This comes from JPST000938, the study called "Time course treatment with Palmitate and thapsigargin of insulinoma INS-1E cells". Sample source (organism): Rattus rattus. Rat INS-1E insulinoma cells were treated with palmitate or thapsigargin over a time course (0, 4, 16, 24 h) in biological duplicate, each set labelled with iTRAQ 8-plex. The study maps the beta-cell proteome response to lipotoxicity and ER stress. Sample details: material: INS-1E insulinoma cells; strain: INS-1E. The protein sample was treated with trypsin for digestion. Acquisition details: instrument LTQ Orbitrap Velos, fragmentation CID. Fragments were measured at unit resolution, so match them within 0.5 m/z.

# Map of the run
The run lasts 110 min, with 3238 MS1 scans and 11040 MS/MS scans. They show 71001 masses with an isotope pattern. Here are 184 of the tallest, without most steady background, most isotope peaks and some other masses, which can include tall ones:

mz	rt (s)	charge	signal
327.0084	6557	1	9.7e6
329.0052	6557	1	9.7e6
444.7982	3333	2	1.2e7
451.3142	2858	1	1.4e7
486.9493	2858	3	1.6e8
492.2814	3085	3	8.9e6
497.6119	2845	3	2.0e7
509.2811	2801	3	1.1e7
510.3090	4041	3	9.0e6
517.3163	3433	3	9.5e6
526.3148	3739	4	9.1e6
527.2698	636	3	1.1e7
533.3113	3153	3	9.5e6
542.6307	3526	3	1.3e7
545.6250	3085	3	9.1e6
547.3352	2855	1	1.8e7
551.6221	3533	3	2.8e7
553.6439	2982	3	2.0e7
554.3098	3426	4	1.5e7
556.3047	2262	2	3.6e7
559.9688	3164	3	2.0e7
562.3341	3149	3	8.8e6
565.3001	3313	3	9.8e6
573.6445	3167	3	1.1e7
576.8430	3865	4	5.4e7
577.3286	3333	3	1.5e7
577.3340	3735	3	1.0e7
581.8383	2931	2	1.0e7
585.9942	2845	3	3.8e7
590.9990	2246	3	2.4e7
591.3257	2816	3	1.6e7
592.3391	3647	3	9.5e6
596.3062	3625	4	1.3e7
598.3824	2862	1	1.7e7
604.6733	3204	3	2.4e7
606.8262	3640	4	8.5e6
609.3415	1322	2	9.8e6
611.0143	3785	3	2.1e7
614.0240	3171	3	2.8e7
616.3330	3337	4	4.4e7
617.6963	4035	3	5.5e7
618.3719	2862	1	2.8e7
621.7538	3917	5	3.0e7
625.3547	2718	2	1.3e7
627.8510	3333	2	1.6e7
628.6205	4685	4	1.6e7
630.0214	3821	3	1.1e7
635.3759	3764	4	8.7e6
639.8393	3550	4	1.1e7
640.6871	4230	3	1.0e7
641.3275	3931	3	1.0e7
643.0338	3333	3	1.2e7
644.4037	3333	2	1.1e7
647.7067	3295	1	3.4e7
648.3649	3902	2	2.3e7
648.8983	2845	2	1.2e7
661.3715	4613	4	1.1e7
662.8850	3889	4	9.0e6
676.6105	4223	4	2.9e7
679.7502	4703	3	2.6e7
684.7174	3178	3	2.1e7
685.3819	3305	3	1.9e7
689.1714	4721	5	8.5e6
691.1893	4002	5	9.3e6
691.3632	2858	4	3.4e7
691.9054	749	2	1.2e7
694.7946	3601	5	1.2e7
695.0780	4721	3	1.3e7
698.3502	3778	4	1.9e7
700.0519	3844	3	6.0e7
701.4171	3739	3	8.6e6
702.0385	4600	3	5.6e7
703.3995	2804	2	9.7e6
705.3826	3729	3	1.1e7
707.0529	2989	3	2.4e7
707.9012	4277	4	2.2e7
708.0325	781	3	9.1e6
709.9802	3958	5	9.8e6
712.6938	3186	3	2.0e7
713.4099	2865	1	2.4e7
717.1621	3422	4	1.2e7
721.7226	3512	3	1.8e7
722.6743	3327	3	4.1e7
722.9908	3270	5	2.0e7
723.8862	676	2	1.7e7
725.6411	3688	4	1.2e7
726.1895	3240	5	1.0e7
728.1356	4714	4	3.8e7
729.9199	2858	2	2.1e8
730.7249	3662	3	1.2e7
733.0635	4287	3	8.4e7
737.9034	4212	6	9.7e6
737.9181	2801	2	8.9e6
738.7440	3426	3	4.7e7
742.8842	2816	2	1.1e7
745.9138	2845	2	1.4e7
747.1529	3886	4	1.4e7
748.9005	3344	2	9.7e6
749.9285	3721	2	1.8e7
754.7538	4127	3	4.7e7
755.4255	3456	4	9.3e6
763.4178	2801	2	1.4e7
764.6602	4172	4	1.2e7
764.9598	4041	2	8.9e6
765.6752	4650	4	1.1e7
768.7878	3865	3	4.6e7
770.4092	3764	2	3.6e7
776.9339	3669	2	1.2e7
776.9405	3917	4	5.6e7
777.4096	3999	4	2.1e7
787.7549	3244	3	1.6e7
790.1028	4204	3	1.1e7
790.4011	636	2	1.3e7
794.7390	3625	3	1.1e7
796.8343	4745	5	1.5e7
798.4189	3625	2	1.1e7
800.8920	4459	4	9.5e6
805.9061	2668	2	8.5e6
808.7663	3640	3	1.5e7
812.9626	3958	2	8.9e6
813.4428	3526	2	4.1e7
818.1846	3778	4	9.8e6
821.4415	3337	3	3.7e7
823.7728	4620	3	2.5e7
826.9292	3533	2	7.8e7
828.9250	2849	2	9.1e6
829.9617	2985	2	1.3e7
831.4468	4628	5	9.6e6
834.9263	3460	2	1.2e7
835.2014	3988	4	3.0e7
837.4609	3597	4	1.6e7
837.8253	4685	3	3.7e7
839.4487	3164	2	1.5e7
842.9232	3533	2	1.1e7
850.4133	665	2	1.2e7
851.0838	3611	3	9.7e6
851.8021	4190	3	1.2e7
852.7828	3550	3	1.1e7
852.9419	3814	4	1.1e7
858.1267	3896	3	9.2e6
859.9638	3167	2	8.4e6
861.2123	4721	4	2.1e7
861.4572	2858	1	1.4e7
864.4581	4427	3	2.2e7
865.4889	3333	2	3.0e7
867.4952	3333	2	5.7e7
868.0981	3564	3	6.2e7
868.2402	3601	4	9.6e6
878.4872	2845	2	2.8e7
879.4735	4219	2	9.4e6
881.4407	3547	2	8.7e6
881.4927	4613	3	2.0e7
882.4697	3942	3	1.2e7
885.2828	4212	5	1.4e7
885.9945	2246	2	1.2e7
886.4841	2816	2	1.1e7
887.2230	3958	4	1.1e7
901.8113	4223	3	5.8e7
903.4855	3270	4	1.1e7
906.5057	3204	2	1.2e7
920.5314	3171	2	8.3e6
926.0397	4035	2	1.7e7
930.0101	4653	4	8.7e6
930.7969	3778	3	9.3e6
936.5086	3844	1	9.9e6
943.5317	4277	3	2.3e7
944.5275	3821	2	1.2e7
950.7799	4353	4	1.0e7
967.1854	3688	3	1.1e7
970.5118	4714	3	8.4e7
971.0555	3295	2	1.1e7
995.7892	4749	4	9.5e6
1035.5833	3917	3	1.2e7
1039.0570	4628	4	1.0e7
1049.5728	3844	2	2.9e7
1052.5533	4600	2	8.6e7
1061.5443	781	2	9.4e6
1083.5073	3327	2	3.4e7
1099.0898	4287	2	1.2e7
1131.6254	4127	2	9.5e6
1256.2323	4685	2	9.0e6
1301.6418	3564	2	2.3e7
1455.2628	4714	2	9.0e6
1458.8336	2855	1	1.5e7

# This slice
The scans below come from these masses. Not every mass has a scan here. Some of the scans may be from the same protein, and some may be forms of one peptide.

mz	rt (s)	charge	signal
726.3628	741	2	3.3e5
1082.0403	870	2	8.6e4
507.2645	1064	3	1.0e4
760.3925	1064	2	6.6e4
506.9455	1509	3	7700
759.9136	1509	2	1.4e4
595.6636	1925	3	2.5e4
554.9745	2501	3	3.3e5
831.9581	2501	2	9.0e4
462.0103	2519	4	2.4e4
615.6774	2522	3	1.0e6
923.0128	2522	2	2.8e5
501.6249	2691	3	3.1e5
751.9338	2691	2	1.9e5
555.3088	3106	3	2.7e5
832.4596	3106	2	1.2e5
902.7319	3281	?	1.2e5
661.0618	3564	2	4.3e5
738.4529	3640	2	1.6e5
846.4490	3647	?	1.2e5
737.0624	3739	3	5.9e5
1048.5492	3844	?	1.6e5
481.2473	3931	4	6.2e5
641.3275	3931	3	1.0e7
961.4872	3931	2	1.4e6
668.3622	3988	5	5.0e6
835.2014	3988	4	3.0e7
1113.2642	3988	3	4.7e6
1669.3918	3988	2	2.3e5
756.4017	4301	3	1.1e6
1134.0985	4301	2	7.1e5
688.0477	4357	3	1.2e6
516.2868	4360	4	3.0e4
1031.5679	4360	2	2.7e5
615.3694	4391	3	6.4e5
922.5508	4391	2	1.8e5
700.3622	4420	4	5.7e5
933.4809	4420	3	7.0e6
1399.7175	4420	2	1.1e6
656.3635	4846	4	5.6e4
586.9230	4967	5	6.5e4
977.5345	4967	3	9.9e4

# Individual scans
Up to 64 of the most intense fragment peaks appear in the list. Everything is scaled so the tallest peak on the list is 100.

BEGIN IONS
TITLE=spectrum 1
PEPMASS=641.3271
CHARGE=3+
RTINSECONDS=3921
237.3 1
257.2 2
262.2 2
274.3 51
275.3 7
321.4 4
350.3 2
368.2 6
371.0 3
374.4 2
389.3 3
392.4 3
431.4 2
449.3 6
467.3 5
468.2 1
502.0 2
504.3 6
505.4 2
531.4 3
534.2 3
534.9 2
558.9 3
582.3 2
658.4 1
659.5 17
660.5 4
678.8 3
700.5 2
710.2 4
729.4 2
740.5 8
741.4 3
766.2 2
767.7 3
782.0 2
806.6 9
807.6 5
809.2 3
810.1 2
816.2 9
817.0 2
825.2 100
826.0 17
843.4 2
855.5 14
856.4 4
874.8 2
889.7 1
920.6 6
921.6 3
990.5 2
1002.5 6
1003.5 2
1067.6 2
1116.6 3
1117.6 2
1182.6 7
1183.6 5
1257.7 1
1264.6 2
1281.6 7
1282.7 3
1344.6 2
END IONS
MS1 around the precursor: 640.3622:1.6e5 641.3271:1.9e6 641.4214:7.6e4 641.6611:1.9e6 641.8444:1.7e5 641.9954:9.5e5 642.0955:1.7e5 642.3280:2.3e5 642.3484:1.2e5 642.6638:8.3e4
Identified fragments:
- 274.3: y2
- 389.3: y3
- 504.3: y4
- 740.5: y6
- 855.5: y7
- 1002.5: y8
- 502.0: y8(2+)
- 1116.6: y9
- 558.9: y9(2+)
- 392.4: b1
- 449.3: b2
- 659.5: b4
- 806.6: b5
- 920.6: b6
- 1067.6: b7
- 1182.6: b8
- 1281.6: b9
- 767.7: b11(2+)
- 825.2: b12(2+)
- 257.2: y2-NH3
- 816.2: b12-H2O(2+)
- 505.4: y4 M+1
- 660.5: b4 M+1
- 741.4: y6 M+1
- 807.6: b5 M+1
- 856.4: y7 M+1
- 921.6: b6 M+1
- 1003.5: y8 M+1
- 1117.6: y9 M+1
- 1183.6: b8 M+1
- 1282.7: b9 M+1
Interpretation: (itraq8)-SGPLFNFDVHDDVR
Confidence: confident, 99%
Protein: Similar to XAP-5 protein (Predicted), isoform CRA_a (Fam50a, A6KRQ9, Rattus norvegicus)

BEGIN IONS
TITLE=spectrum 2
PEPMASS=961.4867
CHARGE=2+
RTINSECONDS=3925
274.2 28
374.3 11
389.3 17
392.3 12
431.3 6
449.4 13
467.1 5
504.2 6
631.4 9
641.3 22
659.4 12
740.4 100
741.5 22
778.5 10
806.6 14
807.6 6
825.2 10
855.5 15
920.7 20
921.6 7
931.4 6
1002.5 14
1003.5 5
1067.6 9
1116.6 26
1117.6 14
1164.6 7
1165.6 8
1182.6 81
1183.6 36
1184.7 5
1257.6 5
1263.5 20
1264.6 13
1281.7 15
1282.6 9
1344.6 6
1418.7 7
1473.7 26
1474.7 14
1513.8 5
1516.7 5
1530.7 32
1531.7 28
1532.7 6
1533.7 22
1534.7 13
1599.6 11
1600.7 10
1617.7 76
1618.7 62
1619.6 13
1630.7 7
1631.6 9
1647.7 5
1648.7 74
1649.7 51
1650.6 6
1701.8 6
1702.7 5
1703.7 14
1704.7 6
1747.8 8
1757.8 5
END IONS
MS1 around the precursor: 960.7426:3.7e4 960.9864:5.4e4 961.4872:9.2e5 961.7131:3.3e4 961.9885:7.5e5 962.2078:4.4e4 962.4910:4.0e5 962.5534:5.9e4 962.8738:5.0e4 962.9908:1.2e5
Same neutral mass as scan 1, in a different charge state and at about the same time. The peaks in common include scan 1's b12(2+), y2, y3, y4, y6, y7, y8 and y9.
Identified fragments:
- 274.2: y2
- 389.3: y3
- 504.2: y4
- 641.3: y5
- 740.4: y6
- 855.5: y7
- 1002.5: y8
- 1116.6: y9
- 1263.5: y10
- 1473.7: y12
- 1530.7: y13
- 392.3: b1
- 449.4: b2
- 659.4: b4
- 806.6: b5
- 920.7: b6
- 1067.6: b7
- 1182.6: b8
- 1281.7: b9
- 1418.7: b10
- 1533.7: b11
- 1648.7: b12
- 825.2: b12(2+)
- 1747.8: b13
- 1513.8: y13-NH3
- 431.3: b2-H2O
- 1164.6: b8-H2O
- 1165.6: b8-NH3
- 1516.7: b11-NH3
- 1630.7: b12-H2O
- 631.4: a4
- 778.5: a5
- 741.5: y6 M+1
- 807.6: b5 M+1
- 921.6: b6 M+1
- 1003.5: y8 M+1
- 1117.6: y9 M+1
- 1183.6: b8 M+1
- 1264.6: y10 M+1
- 1282.6: b9 M+1
- 1474.7: y12 M+1
- 1531.7: y13 M+1
- 1534.7: b11 M+1
- 1649.7: b12 M+1
Interpretation: (itraq8)-SGPLFNFDVHDDVR
Confidence: confident, 99%
Protein: Similar to XAP-5 protein (Predicted), isoform CRA_a (Fam50a, A6KRQ9, Rattus norvegicus)

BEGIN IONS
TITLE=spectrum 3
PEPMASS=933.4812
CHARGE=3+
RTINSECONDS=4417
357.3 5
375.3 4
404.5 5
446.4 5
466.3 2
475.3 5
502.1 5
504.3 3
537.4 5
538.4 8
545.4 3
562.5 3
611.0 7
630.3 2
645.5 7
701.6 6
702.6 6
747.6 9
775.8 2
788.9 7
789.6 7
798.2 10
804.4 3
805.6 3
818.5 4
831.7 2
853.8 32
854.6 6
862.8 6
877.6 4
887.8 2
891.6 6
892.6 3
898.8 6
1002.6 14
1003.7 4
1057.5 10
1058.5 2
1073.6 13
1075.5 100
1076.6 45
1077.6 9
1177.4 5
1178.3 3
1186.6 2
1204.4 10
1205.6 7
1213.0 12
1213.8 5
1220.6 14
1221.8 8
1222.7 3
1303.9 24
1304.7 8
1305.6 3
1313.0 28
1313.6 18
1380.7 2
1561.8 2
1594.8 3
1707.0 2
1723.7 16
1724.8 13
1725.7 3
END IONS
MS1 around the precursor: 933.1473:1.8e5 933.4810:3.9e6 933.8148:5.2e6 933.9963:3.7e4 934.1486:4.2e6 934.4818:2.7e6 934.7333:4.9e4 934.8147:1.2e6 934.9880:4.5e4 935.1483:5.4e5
Identified fragments:
- 375.3: y3
- 545.4: y5
- 804.4: y8
- 891.6: y9
- 1075.5: y11
- 538.4: y11(2+)
- 1204.4: y12
- 404.5: b1
- 475.3: b2
- 562.5: b3
- 818.5: b6
- 1002.6: b8
- 1073.6: b9
- 1220.6: b10
- 1380.7: b11
- 1594.8: b13
- 798.2: b13(2+)
- 1723.7: b14
- 1213.0: b22(2+)
- 1313.0: b24(2+)
- 357.3: y3-H2O
- 1057.5: y11-H2O
- 853.8: b14-H2O(2+)
- 1303.9: b24-H2O(2+)
- 892.6: y9 M+1
- 1003.7: b8 M+1
- 1076.6: y11 M+1
- 1205.6: y12 M+1
- 1221.8: b10 M+1
- 1724.8: b14 M+1
Interpretation: (itraq8)-VASGQALAAFC(cam)LTEPSSGSDVASIR
Confidence: confident, 99%
Protein: Very long-chain specific acyl-CoA dehydrogenase, mitochondrial (Acadvl, P45953, Rattus norvegicus)

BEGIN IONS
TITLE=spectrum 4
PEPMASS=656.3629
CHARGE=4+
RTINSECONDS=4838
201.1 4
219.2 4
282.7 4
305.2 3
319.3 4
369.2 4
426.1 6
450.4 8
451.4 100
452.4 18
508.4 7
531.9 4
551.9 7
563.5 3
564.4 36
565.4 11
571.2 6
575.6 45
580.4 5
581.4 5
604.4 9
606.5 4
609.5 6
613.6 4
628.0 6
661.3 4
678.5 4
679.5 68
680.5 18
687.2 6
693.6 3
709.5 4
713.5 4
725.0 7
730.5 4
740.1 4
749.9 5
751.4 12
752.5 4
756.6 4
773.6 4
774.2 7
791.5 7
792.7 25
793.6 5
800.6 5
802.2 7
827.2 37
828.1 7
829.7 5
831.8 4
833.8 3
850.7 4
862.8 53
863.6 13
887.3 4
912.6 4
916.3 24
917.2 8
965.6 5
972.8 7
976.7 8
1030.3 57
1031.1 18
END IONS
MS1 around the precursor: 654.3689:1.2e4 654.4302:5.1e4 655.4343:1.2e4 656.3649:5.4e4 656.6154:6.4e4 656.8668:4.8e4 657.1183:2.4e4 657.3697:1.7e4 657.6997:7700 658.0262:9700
Identified fragments: none made
Interpretation: unknown

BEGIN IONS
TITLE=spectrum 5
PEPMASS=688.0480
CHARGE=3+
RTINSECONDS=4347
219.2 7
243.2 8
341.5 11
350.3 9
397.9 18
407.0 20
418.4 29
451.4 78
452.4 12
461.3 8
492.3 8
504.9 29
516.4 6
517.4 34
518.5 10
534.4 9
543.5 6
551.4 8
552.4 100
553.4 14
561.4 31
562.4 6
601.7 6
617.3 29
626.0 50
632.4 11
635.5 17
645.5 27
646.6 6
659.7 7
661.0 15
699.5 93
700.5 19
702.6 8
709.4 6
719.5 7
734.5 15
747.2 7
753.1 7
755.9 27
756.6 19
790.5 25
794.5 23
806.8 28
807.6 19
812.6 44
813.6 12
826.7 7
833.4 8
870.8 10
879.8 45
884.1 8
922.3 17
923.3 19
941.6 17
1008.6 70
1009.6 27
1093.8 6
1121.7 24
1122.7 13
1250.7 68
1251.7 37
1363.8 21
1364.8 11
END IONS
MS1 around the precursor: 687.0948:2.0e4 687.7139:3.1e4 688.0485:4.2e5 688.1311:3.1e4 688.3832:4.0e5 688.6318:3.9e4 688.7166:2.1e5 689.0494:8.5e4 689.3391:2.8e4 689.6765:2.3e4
Identified fragments:
- 451.4: y1
- 552.4: y2
- 699.5: y3
- 350.3: y3(2+)
- 812.6: y4
- 407.0: y4(2+)
- 941.6: y5
- 418.4: b1
- 517.4: b2
- 632.4: b3
- 719.5: b4
- 790.5: b5
- 1008.6: b6
- 504.9: b6(2+)
- 1121.7: b7
- 561.4: b7(2+)
- 1250.7: b8
- 626.0: b8(2+)
- 1363.8: b9
- 755.9: b10(2+)
- 806.8: b11(2+)
- 534.4: y2-H2O
- 794.5: y4-H2O
- 747.2: b10-H2O(2+)
- 452.4: y1 M+1
- 518.5: b2 M+1
- 553.4: y2 M+1
- 700.5: y3 M+1
- 813.6: y4 M+1
- 1009.6: b6 M+1
- 1122.7: b7 M+1
- 1251.7: b8 M+1
- 1364.8: b9 M+1
Interpretation: (itraq8)-LVDSAW(diox)LEIM(ox)TK(itraq8)
Confidence: fairly confident, 90%
Protein: Tyrosine-protein kinase BAZ1B (Baz1b, A6J0E2, Rattus norvegicus)

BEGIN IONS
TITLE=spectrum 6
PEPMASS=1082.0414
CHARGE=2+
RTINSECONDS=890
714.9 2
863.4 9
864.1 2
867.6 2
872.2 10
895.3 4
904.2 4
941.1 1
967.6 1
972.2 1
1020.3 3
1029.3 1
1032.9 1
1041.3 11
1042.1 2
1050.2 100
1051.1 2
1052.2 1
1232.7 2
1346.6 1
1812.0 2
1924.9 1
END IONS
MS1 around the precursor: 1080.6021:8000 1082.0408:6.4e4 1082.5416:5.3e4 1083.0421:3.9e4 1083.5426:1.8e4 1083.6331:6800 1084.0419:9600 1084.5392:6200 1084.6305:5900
Identified fragments:
- 904.2: y12(2+)
- 1232.7: b8
- 1346.6: b9
Interpretation: (ac)-AQDQGEK(itraq8)ENPM(ox)RELR
Confidence: tentative, 60%
Could also be: something else [tentative, 40%]
Protein: Large ribosomal subunit protein uL5 (Rpl11, P62914, Rattus norvegicus), if the peptide is right

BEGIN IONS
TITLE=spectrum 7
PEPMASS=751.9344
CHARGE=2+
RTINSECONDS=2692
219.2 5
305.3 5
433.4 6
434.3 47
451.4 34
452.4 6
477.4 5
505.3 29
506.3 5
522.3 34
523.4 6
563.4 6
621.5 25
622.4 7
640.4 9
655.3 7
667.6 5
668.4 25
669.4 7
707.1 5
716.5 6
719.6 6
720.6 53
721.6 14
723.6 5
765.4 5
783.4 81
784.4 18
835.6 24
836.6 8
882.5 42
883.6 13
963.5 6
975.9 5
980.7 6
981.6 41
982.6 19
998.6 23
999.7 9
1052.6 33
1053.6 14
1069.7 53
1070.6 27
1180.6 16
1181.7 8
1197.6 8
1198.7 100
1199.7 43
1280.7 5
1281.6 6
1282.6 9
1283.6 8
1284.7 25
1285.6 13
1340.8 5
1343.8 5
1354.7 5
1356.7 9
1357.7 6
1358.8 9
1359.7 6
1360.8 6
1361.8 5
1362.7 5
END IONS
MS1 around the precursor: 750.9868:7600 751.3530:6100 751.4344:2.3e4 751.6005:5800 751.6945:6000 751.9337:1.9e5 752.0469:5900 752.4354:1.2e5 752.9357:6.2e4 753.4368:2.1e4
Identified fragments:
- 451.4: y1
- 522.3: y2
- 621.5: y3
- 720.6: y4
- 835.6: y5
- 998.6: y6
- 1069.7: y7
- 434.3: b1
- 505.3: b2
- 668.4: b3
- 783.4: b4
- 882.5: b5
- 981.6: b6
- 1052.6: b7
- 433.4: y1-H2O
- 980.7: y6-H2O
- 765.4: b4-H2O
- 963.5: b6-H2O
- 477.4: a2
- 640.4: a3
- 452.4: y1 M+1
- 506.3: b2 M+1
- 523.4: y2 M+1
- 622.4: y3 M+1
- 669.4: b3 M+1
- 721.6: y4 M+1
- 784.4: b4 M+1
- 836.6: y5 M+1
- 883.6: b5 M+1
- 982.6: b6 M+1
- 999.7: y6 M+1
- 1053.6: b7 M+1
- 1070.6: y7 M+1
Interpretation: (itraq8)-EAYDVVAK(itraq8)
Confidence: confident, 99%
Protein: Zinc finger CCCH type containing 7 A (Zc3h7a, D3ZP12, Rattus norvegicus)

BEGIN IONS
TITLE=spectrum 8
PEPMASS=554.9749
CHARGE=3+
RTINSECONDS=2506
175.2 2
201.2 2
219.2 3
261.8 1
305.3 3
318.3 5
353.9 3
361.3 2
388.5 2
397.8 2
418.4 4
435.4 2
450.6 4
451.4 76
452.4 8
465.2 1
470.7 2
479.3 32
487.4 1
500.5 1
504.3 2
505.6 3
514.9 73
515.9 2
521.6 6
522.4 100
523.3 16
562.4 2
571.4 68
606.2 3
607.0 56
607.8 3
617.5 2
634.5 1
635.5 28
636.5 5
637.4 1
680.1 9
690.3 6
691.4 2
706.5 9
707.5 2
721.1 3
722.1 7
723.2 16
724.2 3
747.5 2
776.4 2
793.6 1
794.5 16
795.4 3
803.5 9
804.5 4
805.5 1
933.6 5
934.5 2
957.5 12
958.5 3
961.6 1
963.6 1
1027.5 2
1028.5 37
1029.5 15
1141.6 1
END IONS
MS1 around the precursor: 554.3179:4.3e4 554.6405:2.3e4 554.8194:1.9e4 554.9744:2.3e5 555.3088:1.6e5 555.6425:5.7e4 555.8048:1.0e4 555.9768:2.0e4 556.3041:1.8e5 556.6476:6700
Identified fragments:
- 451.4: y1
- 522.4: y2
- 635.5: y3
- 318.3: y3(2+)
- 706.5: y4
- 353.9: y4(2+)
- 435.4: y5(2+)
- 794.5: b5
- 397.8: b5(2+)
- 957.5: b6
- 1028.5: b7
- 514.9: b7(2+)
- 1141.6: b8
- 571.4: b8(2+)
- 607.0: b9(2+)
- 504.3: y2-H2O
- 479.3: b2 or b6(2+)
- 452.4: y1 M+1
- 523.3: y2 M+1
- 707.5: y4 M+1
- 795.4: b5 M+1
- 958.5: b6 M+1
- 1029.5: b7 M+1
Interpretation: (itraq8)-SSDEAYAIAK(itraq8)
Confidence: confident, 99%
Protein: Succinate--CoA ligase [ADP-forming] subunit beta, mitochondrial (Sucla2, A0A8I6A1U8, Rattus norvegicus)

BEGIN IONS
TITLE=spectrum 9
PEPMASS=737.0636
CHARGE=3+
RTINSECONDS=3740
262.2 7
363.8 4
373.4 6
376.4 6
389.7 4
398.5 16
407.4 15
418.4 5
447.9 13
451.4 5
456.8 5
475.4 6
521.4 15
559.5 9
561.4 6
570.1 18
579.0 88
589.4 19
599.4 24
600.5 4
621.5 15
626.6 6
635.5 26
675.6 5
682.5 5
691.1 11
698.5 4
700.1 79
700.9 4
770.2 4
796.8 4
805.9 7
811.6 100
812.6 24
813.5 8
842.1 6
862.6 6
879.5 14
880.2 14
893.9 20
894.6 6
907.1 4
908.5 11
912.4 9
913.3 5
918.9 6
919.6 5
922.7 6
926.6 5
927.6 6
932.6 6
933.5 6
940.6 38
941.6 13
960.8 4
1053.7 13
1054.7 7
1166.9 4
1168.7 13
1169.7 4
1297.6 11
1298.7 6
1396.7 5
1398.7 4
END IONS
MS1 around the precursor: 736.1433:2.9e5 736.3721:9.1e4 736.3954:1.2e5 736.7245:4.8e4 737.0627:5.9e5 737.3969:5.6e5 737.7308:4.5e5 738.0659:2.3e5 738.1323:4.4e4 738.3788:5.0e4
Identified fragments:
- 373.4: y3
- 599.4: y5
- 811.6: y7
- 940.6: y8
- 1053.7: y9
- 1168.7: y10
- 1297.6: y11
- 1396.7: y12
- 376.4: b1
- 475.4: b2
- 589.4: b3
- 363.8: b4(2+)
- 407.4: b5(2+)
- 912.4: b6
- 456.8: b6(2+)
- 521.4: b7(2+)
- 579.0: b8(2+)
- 635.5: b9(2+)
- 1398.7: b10
- 700.1: b10(2+)
- 805.9: b12(2+)
- 862.6: b13(2+)
- 908.5: y16-H2O(2+)
- 894.6: b6-H2O
- 447.9: b6-H2O(2+)
- 570.1: b8-H2O(2+)
- 691.1: b10-H2O(2+)
- 561.4: a3
- 698.5: a4
- 600.5: y5 M+1
- 812.6: y7 M+1
- 913.3: b6 M+1
- 941.6: y8 M+1
- 1054.7: y9 M+1
- 1169.7: y10 M+1
- 1298.7: y11 M+1
Interpretation: (itraq8)-AVNHSVEDIEPDLLTPR
Confidence: confident, 99%
Protein: Zinc finger CCCH type containing 7 A (Zc3h7a, D3ZP12, Rattus norvegicus)

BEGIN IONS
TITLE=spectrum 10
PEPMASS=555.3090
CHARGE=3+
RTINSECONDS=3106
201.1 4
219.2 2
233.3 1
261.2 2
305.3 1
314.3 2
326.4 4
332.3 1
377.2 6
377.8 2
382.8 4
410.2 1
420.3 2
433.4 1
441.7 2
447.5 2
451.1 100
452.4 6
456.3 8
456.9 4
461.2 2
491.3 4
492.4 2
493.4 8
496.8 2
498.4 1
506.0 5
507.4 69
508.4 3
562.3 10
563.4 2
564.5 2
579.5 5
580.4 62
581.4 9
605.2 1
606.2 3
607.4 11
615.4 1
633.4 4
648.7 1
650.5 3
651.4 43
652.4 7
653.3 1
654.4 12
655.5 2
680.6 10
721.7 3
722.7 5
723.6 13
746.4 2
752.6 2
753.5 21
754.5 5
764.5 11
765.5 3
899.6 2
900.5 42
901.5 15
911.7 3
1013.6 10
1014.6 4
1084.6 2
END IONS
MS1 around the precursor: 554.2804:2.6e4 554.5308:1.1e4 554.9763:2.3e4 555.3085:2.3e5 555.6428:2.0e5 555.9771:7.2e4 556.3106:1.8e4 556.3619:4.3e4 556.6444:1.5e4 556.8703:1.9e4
Identified fragments:
- 580.4: y2
- 651.4: y3
- 326.4: y3(2+)
- 764.5: y4
- 382.8: y4(2+)
- 911.7: y5
- 456.3: y5(2+)
- 506.0: y6(2+)
- 491.3: b2
- 654.4: b3
- 753.5: b4
- 377.2: b4(2+)
- 900.5: b5
- 451.1: b5(2+)
- 1013.6: b6
- 507.4: b6(2+)
- 1084.6: b7
- 607.4: b8(2+)
- 562.3: y2-H2O
- 633.4: y3-H2O
- 496.8: y6-H2O(2+)
- 492.4: b2 M+1
- 563.4: y2-H2O M+1
- 581.4: y2 M+1
- 652.4: y3 M+1
- 655.5: b3 M+1
- 754.5: b4 M+1
- 765.5: y4 M+1
- 901.5: b5 M+1
- 1014.6: b6 M+1
Interpretation: (itraq8)-DAYVM(ox)IAEK(itraq8)
Confidence: confident, 99%
Protein: Phosphatidylinositol 3,4,5-trisphosphate-dependent Rac exchanger 1 protein (Prex1, A0A8I6GLR6, Rattus norvegicus)

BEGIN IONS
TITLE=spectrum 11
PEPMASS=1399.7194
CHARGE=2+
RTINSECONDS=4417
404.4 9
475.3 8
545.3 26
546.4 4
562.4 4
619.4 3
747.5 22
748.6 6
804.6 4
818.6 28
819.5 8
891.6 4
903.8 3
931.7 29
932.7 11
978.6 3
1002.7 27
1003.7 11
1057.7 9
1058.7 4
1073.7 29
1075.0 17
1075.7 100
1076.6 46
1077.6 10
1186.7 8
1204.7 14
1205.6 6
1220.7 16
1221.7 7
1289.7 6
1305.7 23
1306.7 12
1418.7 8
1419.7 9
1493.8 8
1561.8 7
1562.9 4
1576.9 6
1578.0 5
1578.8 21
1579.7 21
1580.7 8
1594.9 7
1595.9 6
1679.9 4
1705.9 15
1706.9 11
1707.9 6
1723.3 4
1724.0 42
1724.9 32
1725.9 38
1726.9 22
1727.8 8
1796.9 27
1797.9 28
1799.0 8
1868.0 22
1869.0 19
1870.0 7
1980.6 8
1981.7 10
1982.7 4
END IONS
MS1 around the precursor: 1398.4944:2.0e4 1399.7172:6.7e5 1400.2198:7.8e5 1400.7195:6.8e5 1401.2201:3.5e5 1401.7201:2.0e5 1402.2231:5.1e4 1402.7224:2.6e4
Same neutral mass as scan 3, at another charge and at about the same time. The peaks in common include scan 3's b10, b13, b14, y5, y8, y9, y11 and y12.
Identified fragments:
- 545.3: y5
- 804.6: y8
- 891.6: y9
- 978.6: y10
- 1075.7: y11
- 1204.7: y12
- 1305.7: y13
- 1418.7: y14
- 1578.8: y15
- 1725.9: y16
- 1796.9: y17
- 1868.0: y18
- 404.4: b1
- 475.3: b2
- 562.4: b3
- 619.4: b4
- 818.6: b6
- 931.7: b7
- 1002.7: b8
- 1073.7: b9
- 1220.7: b10
- 1493.8: b12
- 1594.9: b13
- 1724.0: b14
- 1057.7: y11-H2O
- 1186.7: y12-H2O
- 1561.8: y15-NH3
- 1576.9: b13-H2O
- 1705.9: b14-H2O
- 903.8: a7
- 747.5: y7 or b5
- 546.4: y5 M+1
- 819.5: b6 M+1
- 932.7: b7 M+1
- 1003.7: b8 M+1
- 1076.6: y11 M+1
- 1205.6: y12 M+1
- 1221.7: b10 M+1
- 1306.7: y13 M+1
- 1562.9: y15-NH3 M+1
- 1579.7: y15 M+1
- 1595.9: b13 M+1
- 1706.9: b14-H2O M+1
- 1724.9: b14 M+1
- 1726.9: y16 M+1
- 1797.9: y17 M+1
- 1869.0: y18 M+1
Interpretation: (itraq8)-VASGQALAAFC(cam)LTEPSSGSDVASIR
Confidence: confident, 99%
Protein: Very long-chain specific acyl-CoA dehydrogenase, mitochondrial (Acadvl, P45953, Rattus norvegicus)

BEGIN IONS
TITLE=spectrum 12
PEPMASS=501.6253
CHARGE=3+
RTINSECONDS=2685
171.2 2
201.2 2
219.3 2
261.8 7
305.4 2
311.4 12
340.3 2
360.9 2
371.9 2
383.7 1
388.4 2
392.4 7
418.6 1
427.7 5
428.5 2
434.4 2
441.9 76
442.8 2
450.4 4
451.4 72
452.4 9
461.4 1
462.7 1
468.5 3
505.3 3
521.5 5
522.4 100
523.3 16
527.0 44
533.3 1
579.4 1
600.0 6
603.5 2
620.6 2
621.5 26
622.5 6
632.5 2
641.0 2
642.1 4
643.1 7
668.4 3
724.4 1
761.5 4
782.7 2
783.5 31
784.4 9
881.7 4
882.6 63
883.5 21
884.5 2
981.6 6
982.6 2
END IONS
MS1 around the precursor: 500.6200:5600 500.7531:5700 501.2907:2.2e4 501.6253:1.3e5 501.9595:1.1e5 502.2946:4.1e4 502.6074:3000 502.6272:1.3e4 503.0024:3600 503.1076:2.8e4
Same neutral mass as scan 7, in a different charge state and at about the same time. The peaks in common include that scan's b3, b4, b5, b6, y1, y2 and y3.
Identified fragments:
- 451.4: y1
- 522.4: y2
- 261.8: y2(2+)
- 621.5: y3
- 311.4: y3(2+)
- 360.9: y4(2+)
- 668.4: b3
- 783.5: b4
- 392.4: b4(2+)
- 882.6: b5
- 441.9: b5(2+)
- 981.6: b6
- 527.0: b7(2+)
- 452.4: y1 M+1
- 523.3: y2 M+1
- 622.5: y3 M+1
- 784.4: b4 M+1
- 883.5: b5 M+1
- 982.6: b6 M+1
Interpretation: (itraq8)-EAYDVVAK(itraq8)
Confidence: confident, 99%
Protein: Zinc finger CCCH type containing 7 A (Zc3h7a, D3ZP12, Rattus norvegicus)

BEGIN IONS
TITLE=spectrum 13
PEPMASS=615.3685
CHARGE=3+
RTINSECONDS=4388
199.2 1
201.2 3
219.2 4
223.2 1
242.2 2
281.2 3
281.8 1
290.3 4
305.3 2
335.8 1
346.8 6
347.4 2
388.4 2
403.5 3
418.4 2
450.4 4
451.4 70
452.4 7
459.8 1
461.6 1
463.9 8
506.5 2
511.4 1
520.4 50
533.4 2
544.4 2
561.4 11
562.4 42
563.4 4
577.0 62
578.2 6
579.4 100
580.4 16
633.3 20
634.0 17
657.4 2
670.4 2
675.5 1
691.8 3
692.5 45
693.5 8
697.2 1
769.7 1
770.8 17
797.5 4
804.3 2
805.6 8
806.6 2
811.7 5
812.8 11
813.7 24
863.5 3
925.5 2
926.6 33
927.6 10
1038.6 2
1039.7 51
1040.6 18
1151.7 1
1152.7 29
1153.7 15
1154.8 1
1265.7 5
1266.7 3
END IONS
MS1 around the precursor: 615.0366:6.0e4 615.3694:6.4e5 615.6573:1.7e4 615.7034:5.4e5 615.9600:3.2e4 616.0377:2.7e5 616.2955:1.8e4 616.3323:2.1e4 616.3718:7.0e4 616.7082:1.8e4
Identified fragments:
- 451.4: y1
- 579.4: y2
- 290.3: y2(2+)
- 692.5: y3
- 346.8: y3(2+)
- 805.6: y4
- 403.5: y4(2+)
- 418.4: b1
- 533.4: b2
- 797.5: b4
- 926.6: b5
- 463.9: b5(2+)
- 1039.7: b6
- 520.4: b6(2+)
- 1152.7: b7
- 577.0: b7(2+)
- 1265.7: b8
- 633.3: b8(2+)
- 561.4: y2-H2O
- 562.4: y2-NH3
- 452.4: y1 M+1
- 563.4: y2-NH3 M+1
- 580.4: y2 M+1
- 693.5: y3 M+1
- 806.6: y4 M+1
- 927.6: b5 M+1
- 1040.6: b6 M+1
- 1153.7: b7 M+1
- 1266.7: b8 M+1
Interpretation: (itraq8)-LDTYEILIQK(itraq8)
Confidence: confident, 99%
Protein: Transferrin receptor protein 1 (Tfrc, Q99376, Rattus norvegicus)

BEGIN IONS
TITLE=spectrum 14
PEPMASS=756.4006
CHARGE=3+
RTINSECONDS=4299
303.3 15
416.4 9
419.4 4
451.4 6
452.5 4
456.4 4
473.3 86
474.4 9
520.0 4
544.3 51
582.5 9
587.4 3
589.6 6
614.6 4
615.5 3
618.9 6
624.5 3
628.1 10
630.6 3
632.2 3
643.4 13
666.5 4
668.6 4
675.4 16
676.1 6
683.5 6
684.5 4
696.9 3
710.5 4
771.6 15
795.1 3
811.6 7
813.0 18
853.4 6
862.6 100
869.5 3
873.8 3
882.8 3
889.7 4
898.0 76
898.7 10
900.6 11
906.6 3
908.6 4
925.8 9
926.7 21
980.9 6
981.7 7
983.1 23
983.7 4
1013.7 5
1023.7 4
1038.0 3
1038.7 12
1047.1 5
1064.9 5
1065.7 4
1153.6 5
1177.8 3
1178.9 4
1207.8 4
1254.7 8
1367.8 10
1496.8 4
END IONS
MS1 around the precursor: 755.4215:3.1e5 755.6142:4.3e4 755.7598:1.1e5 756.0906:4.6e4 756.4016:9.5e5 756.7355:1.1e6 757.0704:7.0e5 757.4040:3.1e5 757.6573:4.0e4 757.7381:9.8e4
Identified fragments:
- 303.3: y2
- 416.4: y3
- 473.3: y4
- 544.3: y5
- 643.4: y6
- 771.6: y7
- 900.6: y8
- 1013.7: y9
- 419.4: b1
- 582.5: b2
- 683.5: b3
- 811.6: b4
- 1038.7: b6
- 1153.6: b7
- 1254.7: b8
- 628.1: b8(2+)
- 1367.8: b9
- 1496.8: b10
- 813.0: b11(2+)
- 862.6: b12(2+)
- 898.0: b13(2+)
- 926.7: b14(2+)
- 983.1: b15(2+)
- 1047.1: b16(2+)
- 456.4: y4-NH3
- 666.5: b3-NH3
- 908.6: b5-NH3
- 618.9: b8-H2O(2+)
- 675.4: b9-H2O(2+)
- 474.4: y4 M+1
Interpretation: (itraq8)-NYTQNIDTLEQVAGIQR
Confidence: confident, 99%
Protein: NAD-dependent protein deacetylase sirtuin-1 (Sirt1, A0A0G2JZ79, Rattus norvegicus)

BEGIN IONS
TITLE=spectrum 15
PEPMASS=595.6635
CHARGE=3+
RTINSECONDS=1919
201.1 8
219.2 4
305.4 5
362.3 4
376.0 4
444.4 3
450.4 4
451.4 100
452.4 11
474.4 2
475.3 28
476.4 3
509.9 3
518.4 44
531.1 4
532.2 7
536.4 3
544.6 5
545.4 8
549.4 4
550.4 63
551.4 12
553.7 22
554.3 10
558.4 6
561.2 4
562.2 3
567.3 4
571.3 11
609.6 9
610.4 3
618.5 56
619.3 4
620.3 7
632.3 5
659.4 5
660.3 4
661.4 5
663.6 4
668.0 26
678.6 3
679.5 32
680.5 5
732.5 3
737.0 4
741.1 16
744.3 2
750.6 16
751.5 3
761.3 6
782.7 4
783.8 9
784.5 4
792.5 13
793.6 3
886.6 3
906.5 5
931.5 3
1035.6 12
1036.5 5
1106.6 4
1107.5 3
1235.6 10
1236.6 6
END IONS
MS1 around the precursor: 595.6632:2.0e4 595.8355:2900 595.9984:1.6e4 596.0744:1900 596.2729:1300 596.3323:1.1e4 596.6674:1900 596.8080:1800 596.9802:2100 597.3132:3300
Identified fragments:
- 451.4: y1
- 550.4: y2
- 679.5: y3
- 750.6: y4
- 362.3: b1
- 475.3: b2
- 663.6: b4
- 792.5: b5
- 906.5: b6
- 1035.6: b7
- 518.4: b7(2+)
- 1106.6: b8
- 553.7: b8(2+)
- 1235.6: b9
- 618.5: b9(2+)
- 668.0: b10(2+)
- 661.4: y3-H2O
- 732.5: y4-H2O
- 558.4: b3-H2O
- 609.6: b9-H2O(2+)
- 452.4: y1 M+1
- 476.4: b2 M+1
- 551.4: y2 M+1
- 680.5: y3 M+1
- 751.5: y4 M+1
- 793.6: b5 M+1
- 1036.5: b7 M+1
- 1107.5: b8 M+1
- 1236.6: b9 M+1
Interpretation: (itraq8)-GITSENEAEVK(itraq8)
Confidence: confident, 99%
Protein: Wolframin ER transmembrane glycoprotein (Wfs1, E9PT53, Rattus norvegicus)

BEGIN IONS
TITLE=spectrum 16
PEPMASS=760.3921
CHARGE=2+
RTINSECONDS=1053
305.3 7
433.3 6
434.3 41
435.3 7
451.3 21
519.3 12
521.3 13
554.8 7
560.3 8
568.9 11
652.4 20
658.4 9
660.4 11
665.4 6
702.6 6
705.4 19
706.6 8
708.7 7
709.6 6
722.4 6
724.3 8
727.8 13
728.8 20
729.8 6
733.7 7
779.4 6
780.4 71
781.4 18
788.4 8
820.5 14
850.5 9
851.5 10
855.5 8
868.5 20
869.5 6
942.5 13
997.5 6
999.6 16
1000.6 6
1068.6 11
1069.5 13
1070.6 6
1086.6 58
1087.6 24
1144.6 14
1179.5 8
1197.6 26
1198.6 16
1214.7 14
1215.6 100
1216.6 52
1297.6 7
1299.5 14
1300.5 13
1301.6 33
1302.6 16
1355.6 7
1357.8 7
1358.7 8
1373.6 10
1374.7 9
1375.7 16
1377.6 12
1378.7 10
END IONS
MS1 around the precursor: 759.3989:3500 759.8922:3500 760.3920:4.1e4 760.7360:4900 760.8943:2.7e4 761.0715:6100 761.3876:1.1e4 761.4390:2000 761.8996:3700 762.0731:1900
Identified fragments:
- 451.3: y1
- 855.5: y4
- 942.5: y5
- 999.6: y6
- 1086.6: y7
- 434.3: b1
- 521.3: b2
- 665.4: b4
- 780.4: b5
- 851.5: b6
- 1069.5: b7
- 433.3: y1-H2O
- 652.4: y2-NH3
- 722.4: y3-H2O
- 1068.6: y7-H2O
- 560.3: b3-H2O
- 435.3: b1 M+1
- 781.4: b5 M+1
- 1000.6: y6 M+1
- 1070.6: b7 M+1
- 1087.6: y7 M+1
Interpretation: (itraq8)-ESGSDAW(diox)K(itraq8)
Confidence: fairly confident, 90%
Protein: Alpha-aminoadipic semialdehyde dehydrogenase (Aldh7a1, Q64057, Rattus norvegicus)

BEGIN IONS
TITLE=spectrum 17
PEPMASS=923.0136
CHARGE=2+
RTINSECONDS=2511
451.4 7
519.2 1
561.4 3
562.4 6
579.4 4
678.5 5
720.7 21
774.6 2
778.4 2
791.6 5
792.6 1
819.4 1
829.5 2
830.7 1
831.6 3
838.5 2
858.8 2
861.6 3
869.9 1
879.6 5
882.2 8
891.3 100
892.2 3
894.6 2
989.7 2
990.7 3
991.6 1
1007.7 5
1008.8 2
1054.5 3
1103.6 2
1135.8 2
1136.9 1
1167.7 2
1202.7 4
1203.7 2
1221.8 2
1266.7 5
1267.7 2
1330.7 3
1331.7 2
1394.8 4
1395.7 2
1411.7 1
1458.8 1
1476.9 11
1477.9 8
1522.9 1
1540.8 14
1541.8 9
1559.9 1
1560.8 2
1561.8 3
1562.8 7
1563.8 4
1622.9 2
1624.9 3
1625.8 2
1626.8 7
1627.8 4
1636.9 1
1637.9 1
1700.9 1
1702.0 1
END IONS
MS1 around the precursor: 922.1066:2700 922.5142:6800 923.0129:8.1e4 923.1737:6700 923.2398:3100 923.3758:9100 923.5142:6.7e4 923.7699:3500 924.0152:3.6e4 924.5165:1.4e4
Identified fragments:
- 451.4: y1
- 579.4: y2
- 678.5: y3
- 791.6: y4
- 1007.7: y6
- 720.7: y7(2+)
- 838.5: b4
- 1054.5: b6
- 1167.7: b7
- 1266.7: b8
- 1394.8: b9
- 561.4: y2-H2O
- 562.4: y2-NH3
- 990.7: y6-NH3
- 792.6: y4 M+1
- 991.6: y6-NH3 M+1
- 1008.8: y6 M+1
- 1267.7: b8 M+1
- 1395.7: b9 M+1
Interpretation: (ac)-TM(ox)DK(itraq8)SELVQK(itraq8)
Confidence: confident, 99%
Protein: 14-3-3 protein beta/alpha (Ywhab, P35213, Rattus norvegicus)

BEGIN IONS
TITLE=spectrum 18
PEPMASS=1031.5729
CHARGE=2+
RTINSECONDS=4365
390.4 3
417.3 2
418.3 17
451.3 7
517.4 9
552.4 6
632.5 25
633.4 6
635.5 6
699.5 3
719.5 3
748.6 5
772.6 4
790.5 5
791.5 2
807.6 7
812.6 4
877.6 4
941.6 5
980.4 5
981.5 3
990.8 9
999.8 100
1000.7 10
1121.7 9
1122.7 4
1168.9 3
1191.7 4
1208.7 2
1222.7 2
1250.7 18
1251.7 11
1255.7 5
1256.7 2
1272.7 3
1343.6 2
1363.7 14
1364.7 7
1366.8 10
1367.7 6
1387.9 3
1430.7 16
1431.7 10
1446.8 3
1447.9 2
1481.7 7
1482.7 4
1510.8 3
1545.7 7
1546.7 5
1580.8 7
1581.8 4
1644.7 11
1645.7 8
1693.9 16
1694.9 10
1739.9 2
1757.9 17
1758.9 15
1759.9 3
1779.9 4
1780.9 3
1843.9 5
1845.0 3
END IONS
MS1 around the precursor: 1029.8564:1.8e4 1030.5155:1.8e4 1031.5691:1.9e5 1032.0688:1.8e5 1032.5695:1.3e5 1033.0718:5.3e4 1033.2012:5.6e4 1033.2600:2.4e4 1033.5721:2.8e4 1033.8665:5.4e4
The same neutral mass as scan 5, in a different charge state and at about the same time. Shared peaks include scan 5's b7, b8, b9, y1, y2, y3, y4 and y5.
Identified fragments:
- 451.3: y1
- 552.4: y2
- 699.5: y3
- 812.6: y4
- 941.6: y5
- 1272.7: y7
- 1343.6: y8
- 1430.7: y9
- 1545.7: y10
- 1644.7: y11
- 418.3: b1
- 517.4: b2
- 632.5: b3
- 719.5: b4
- 790.5: b5
- 1121.7: b7
- 1250.7: b8
- 1363.7: b9
- 1510.8: b10
- 1255.7: y7-NH3
- 390.4: a1
- 1222.7: a8
- 633.4: b3 M+1
- 791.5: b5 M+1
- 1122.7: b7 M+1
- 1251.7: b8 M+1
- 1256.7: y7-NH3 M+1
- 1364.7: b9 M+1
- 1431.7: y9 M+1
- 1546.7: y10 M+1
- 1645.7: y11 M+1
Interpretation: (itraq8)-LVDSAW(diox)LEIM(ox)TK(itraq8)
Confidence: fairly confident, 90%
Protein: Tyrosine-protein kinase BAZ1B (Baz1b, A6J0E2, Rattus norvegicus)

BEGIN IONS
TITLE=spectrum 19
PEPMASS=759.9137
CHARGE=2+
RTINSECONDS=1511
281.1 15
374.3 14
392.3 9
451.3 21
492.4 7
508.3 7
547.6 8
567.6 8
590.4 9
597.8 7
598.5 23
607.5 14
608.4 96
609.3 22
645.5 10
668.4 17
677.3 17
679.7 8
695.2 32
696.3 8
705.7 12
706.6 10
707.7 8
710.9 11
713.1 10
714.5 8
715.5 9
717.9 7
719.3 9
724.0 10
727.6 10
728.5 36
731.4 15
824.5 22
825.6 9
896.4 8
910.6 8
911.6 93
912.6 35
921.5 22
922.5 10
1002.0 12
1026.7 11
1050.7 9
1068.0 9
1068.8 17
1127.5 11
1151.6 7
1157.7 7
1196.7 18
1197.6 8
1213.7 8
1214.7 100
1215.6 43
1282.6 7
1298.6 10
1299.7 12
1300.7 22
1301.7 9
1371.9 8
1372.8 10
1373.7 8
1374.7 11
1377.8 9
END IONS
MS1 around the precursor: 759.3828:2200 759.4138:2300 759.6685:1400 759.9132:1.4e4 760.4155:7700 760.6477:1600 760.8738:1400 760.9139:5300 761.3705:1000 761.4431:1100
Identified fragments:
- 451.3: y1
- 598.5: y2
- 727.6: y3
- 824.5: y4
- 911.6: y5
- 1026.7: y6
- 1127.5: y7
- 392.3: b1
- 608.4: b3
- 921.5: b6
- 590.4: b3-H2O
- 677.3: b4-H2O
- 609.3: b3 M+1
- 825.6: y4 M+1
- 912.6: y5 M+1
- 922.5: b6 M+1
Interpretation: (itraq8)-STDSPEFK(itraq8)
Confidence: confident, 99%
Protein: Coiled-coil and C2 domain-containing protein 1A (Cc2d1a, Q66HA5, Rattus norvegicus)

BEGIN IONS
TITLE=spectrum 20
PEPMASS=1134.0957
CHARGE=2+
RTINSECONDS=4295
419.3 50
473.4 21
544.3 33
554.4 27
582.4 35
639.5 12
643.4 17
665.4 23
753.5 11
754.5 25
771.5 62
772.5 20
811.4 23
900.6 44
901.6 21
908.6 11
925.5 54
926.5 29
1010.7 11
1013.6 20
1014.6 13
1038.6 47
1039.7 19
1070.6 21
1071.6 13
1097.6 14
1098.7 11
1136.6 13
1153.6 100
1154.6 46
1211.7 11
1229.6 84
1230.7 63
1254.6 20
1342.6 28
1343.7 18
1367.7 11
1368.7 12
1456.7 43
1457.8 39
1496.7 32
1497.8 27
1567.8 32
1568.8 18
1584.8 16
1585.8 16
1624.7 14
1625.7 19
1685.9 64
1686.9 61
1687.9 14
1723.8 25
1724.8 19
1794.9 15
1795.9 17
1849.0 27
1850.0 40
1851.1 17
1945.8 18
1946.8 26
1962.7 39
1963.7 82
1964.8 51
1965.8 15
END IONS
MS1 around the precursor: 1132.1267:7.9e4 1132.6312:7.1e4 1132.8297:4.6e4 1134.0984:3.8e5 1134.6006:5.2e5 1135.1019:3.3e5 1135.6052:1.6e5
Same neutral mass as scan 14, at another charge and at about the same time. Shared peaks include scan 14's b9, b10, y4, y5, y6, y7, y8 and y9.
Identified fragments:
- 473.4: y4
- 544.3: y5
- 643.4: y6
- 771.5: y7
- 900.6: y8
- 1013.6: y9
- 1229.6: y11
- 1342.6: y12
- 1456.7: y13
- 1584.8: y14
- 1685.9: y15
- 1849.0: y16
- 419.3: b1
- 582.4: b2
- 811.4: b4
- 925.5: b5
- 1038.6: b6
- 1153.6: b7
- 1254.6: b8
- 1367.7: b9
- 1496.7: b10
- 1624.7: b11
- 1723.8: b12
- 1794.9: b13
- 753.5: y7-H2O
- 754.5: y7-NH3
- 1097.6: y10-NH3
- 1211.7: y11-H2O
- 665.4: b3-H2O
- 908.6: b5-NH3
- 1136.6: b7-NH3
- 554.4: a2
- 1010.7: a6
- 772.5: y7 M+1
- 901.6: y8 M+1
- 926.5: b5 M+1
- 1014.6: y9 M+1
- 1039.7: b6 M+1
- 1098.7: y10-NH3 M+1
- 1154.6: b7 M+1
- 1230.7: y11 M+1
- 1343.7: y12 M+1
- 1368.7: b9 M+1
- 1457.8: y13 M+1
- 1497.8: b10 M+1
- 1585.8: y14 M+1
- 1686.9: y15 M+1
- 1724.8: b12 M+1
- 1795.9: b13 M+1
Interpretation: (itraq8)-NYTQNIDTLEQVAGIQR
Confidence: confident, 99%
Protein: NAD-dependent protein deacetylase sirtuin-1 (Sirt1, A0A0G2JZ79, Rattus norvegicus)

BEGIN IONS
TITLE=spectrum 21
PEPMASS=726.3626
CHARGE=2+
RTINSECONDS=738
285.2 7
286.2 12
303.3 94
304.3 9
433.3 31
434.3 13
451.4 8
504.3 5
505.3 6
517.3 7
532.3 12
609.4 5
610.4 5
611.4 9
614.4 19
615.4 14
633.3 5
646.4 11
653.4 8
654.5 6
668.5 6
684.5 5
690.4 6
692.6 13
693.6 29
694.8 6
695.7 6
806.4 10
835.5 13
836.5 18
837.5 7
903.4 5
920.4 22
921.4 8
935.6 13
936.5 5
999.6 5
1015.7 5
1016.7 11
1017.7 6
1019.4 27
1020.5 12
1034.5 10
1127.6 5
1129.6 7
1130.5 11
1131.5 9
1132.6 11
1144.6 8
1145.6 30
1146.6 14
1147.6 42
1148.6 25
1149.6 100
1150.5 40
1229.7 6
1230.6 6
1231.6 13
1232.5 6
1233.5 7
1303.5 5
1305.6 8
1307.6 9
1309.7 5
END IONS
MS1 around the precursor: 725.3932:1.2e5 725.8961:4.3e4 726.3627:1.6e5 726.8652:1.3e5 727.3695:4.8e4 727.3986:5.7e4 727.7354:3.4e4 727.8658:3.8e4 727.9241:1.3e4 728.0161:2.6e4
Identified fragments:
- 303.3: y2
- 517.3: y4
- 806.4: y6
- 920.4: y7
- 1019.4: y8
- 433.3: b1
- 532.3: b2
- 935.6: b5
- 1034.5: b6
- 1149.6: b7
- 285.2: y2-H2O
- 286.2: y2-NH3
- 903.4: y7-NH3
- 1132.6: b7-NH3
- 504.3: a2
- 646.4: y5 or b3
- 921.4: y7 M+1
- 936.5: b5 M+1
- 1020.5: y8 M+1
- 1150.5: b7 M+1
Interpretation: (itraq8)-QVNC(cam)EVDQR
Confidence: confident, 99%
Protein: Acetyl-CoA carboxylase 1 (Acaca, P11497, Rattus norvegicus)

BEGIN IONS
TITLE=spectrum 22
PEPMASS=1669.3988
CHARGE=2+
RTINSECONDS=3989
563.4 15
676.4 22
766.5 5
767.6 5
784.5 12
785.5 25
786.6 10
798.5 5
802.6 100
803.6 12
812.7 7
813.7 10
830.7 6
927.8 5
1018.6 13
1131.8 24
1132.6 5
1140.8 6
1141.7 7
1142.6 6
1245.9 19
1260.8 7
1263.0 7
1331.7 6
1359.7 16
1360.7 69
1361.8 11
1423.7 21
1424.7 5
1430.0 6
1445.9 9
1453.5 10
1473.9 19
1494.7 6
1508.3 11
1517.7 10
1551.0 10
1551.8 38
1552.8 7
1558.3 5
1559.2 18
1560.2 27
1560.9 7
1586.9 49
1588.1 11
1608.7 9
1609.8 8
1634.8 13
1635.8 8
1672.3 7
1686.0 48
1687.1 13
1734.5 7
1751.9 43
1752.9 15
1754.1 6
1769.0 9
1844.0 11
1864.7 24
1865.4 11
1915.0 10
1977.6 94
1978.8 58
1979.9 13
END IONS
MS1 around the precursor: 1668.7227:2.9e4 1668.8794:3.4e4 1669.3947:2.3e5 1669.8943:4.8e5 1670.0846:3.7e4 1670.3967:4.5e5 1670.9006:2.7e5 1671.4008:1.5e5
Identified fragments:
- 802.6: y9
- 1018.6: y11
- 1131.8: y12
- 1260.8: y13
- 1423.7: y14
- 1494.7: y15
- 1551.8: y16
- 1751.9: y18
- 1331.7: y23(2+)
- 563.4: b2
- 676.4: b3
- 813.7: b4
- 1245.9: b5
- 1360.7: b6
- 1473.9: b7
- 1586.9: b8
- 1686.0: b9
- 1844.0: b11
- 1915.0: b12
- 784.5: y9-H2O
- 1634.8: y17-H2O
- 1769.0: b10-H2O
- 1445.9: a7
- 785.5: a4 or y9-NH3
- 803.6: y9 M+1
- 1132.6: y12 M+1
- 1361.8: b6 M+1
- 1424.7: y14 M+1
- 1552.8: y16 M+1
- 1588.1: b8 M+1
- 1687.1: b9 M+1
- 1752.9: y18 M+1
Interpretation: (itraq8)-EEIHK(itraq8)DLLVTGAYEITDQSGGAGGLR
Confidence: confident, 99%
Protein: Transmembrane emp24 domain-containing protein 10 (Tmed10, Q63584, Rattus norvegicus)

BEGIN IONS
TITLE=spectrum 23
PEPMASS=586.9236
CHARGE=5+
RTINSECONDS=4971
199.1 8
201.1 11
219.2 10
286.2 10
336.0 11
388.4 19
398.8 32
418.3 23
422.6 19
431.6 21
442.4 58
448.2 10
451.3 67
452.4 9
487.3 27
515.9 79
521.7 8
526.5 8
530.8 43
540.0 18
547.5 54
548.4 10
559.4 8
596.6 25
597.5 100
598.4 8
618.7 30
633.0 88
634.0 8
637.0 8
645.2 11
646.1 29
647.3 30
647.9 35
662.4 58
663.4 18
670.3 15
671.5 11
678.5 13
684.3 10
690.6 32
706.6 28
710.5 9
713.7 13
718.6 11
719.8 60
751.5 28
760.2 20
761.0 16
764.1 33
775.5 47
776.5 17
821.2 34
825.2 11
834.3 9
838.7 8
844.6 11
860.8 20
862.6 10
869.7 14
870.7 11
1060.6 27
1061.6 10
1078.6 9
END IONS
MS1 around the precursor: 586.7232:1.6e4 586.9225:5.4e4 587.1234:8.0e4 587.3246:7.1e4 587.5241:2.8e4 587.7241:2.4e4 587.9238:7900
Identified fragments:
- 451.3: y1
- 442.4: y2(2+)
- 515.9: y3(2+)
- 597.5: y4(2+)
- 633.0: y5(2+)
- 706.6: y6(2+)
- 764.1: y7(2+)
- 821.2: y8(2+)
- 618.7: y10(3+)
- 690.6: y12(3+)
- 719.8: y13(3+)
- 838.7: y16(3+)
- 418.3: b1
- 547.5: b2
- 662.4: b3
- 775.5: b4
- 862.6: b5
- 596.6: b8(2+)
- 646.1: b9(2+)
- 834.3: b12(2+)
- 869.7: b13(2+)
- 844.6: b5-H2O
- 1060.6: b7-H2O
- 637.0: b9-H2O(2+)
- 825.2: b12-H2O(2+)
- 1078.6: b7 or y13(2+)
- 452.4: y1 M+1
- 548.4: b2 M+1
- 663.4: b3 M+1
- 776.5: b4 M+1
- 1061.6: b7-H2O M+1
Interpretation: (itraq8)-LEDLSESIVNDFAYM(ox)K(itraq8)K(itraq8)
Confidence: confident, 99%
Protein: Transmembrane emp24 domain-containing protein 10 (Tmed10, Q63584, Rattus norvegicus)

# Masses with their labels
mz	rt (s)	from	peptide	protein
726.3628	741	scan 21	(itraq8)-QVNC(cam)EVDQR	Acaca
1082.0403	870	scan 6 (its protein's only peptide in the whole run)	(ac)-AQDQGEK(itraq8)ENPM(ox)RELR (uncertain)	Rpl11, if the peptide is right (rests on one peptide)
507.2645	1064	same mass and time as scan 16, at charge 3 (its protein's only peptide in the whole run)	(itraq8)-ESGSDAW(diox)K(itraq8)	Aldh7a1 (rests on one peptide)
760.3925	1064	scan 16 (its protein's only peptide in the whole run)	(itraq8)-ESGSDAW(diox)K(itraq8)	Aldh7a1 (rests on one peptide)
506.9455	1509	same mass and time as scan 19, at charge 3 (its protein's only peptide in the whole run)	(itraq8)-STDSPEFK(itraq8)	Cc2d1a (rests on one peptide)
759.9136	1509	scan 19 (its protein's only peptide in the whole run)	(itraq8)-STDSPEFK(itraq8)	Cc2d1a (rests on one peptide)
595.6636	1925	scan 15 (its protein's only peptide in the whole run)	(itraq8)-GITSENEAEVK(itraq8)	Wfs1 (rests on one peptide)
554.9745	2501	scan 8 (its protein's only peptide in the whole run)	(itraq8)-SSDEAYAIAK(itraq8)	Sucla2 (rests on one peptide)
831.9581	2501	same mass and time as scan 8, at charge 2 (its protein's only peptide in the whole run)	(itraq8)-SSDEAYAIAK(itraq8)	Sucla2 (rests on one peptide)
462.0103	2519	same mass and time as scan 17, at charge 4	(ac)-TM(ox)DK(itraq8)SELVQK(itraq8)	Ywhab
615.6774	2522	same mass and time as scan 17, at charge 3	(ac)-TM(ox)DK(itraq8)SELVQK(itraq8)	Ywhab
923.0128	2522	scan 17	(ac)-TM(ox)DK(itraq8)SELVQK(itraq8)	Ywhab
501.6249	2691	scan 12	(itraq8)-EAYDVVAK(itraq8)	Zc3h7a
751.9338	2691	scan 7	(itraq8)-EAYDVVAK(itraq8)	Zc3h7a
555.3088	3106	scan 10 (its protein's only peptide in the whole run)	(itraq8)-DAYVM(ox)IAEK(itraq8)	Prex1 (rests on one peptide)
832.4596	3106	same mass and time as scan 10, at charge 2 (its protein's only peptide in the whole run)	(itraq8)-DAYVM(ox)IAEK(itraq8)	Prex1 (rests on one peptide)
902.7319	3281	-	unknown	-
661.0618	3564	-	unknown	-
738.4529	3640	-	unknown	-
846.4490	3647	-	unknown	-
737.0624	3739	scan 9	(itraq8)-AVNHSVEDIEPDLLTPR	Zc3h7a
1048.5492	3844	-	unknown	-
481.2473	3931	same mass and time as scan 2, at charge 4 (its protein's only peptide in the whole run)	(itraq8)-SGPLFNFDVHDDVR	Fam50a (rests on one peptide)
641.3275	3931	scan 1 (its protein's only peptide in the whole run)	(itraq8)-SGPLFNFDVHDDVR	Fam50a (rests on one peptide)
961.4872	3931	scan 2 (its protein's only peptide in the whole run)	(itraq8)-SGPLFNFDVHDDVR	Fam50a (rests on one peptide)
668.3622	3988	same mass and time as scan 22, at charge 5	(itraq8)-EEIHK(itraq8)DLLVTGAYEITDQSGGAGGLR	Tmed10
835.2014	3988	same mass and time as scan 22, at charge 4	(itraq8)-EEIHK(itraq8)DLLVTGAYEITDQSGGAGGLR	Tmed10
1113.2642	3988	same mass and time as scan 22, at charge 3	(itraq8)-EEIHK(itraq8)DLLVTGAYEITDQSGGAGGLR	Tmed10
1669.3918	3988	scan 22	(itraq8)-EEIHK(itraq8)DLLVTGAYEITDQSGGAGGLR	Tmed10
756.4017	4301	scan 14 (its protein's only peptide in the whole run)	(itraq8)-NYTQNIDTLEQVAGIQR	Sirt1 (rests on one peptide)
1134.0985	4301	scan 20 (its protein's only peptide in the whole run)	(itraq8)-NYTQNIDTLEQVAGIQR	Sirt1 (rests on one peptide)
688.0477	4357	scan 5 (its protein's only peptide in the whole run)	(itraq8)-LVDSAW(diox)LEIM(ox)TK(itraq8)	Baz1b (rests on one peptide)
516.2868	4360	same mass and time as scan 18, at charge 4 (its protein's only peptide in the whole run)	(itraq8)-LVDSAW(diox)LEIM(ox)TK(itraq8)	Baz1b (rests on one peptide)
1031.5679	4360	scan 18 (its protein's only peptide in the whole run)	(itraq8)-LVDSAW(diox)LEIM(ox)TK(itraq8)	Baz1b (rests on one peptide)
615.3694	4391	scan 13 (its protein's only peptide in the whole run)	(itraq8)-LDTYEILIQK(itraq8)	Tfrc (rests on one peptide)
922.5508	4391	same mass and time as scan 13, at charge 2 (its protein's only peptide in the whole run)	(itraq8)-LDTYEILIQK(itraq8)	Tfrc (rests on one peptide)
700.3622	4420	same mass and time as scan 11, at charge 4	(itraq8)-VASGQALAAFC(cam)LTEPSSGSDVASIR	Acadvl
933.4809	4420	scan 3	(itraq8)-VASGQALAAFC(cam)LTEPSSGSDVASIR	Acadvl
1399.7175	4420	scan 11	(itraq8)-VASGQALAAFC(cam)LTEPSSGSDVASIR	Acadvl
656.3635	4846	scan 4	unknown	-
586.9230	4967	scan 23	(itraq8)-LEDLSESIVNDFAYM(ox)K(itraq8)K(itraq8)	Tmed10
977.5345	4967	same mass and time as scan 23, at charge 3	(itraq8)-LEDLSESIVNDFAYM(ox)K(itraq8)K(itraq8)	Tmed10

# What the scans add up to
- Scans 7, 9 and 12: 2 peptides of Zinc finger CCCH type containing 7 A (Zc3h7a, D3ZP12, Rattus norvegicus). These scans cover residues 141-148 and 196-212 of its 971 residues.
- Scans 22 and 23: 2 peptides of Transmembrane emp24 domain-containing protein 10 (Tmed10, Q63584, Rattus norvegicus). These scans cover residues 46-71 and 154-170 of its 219 residues.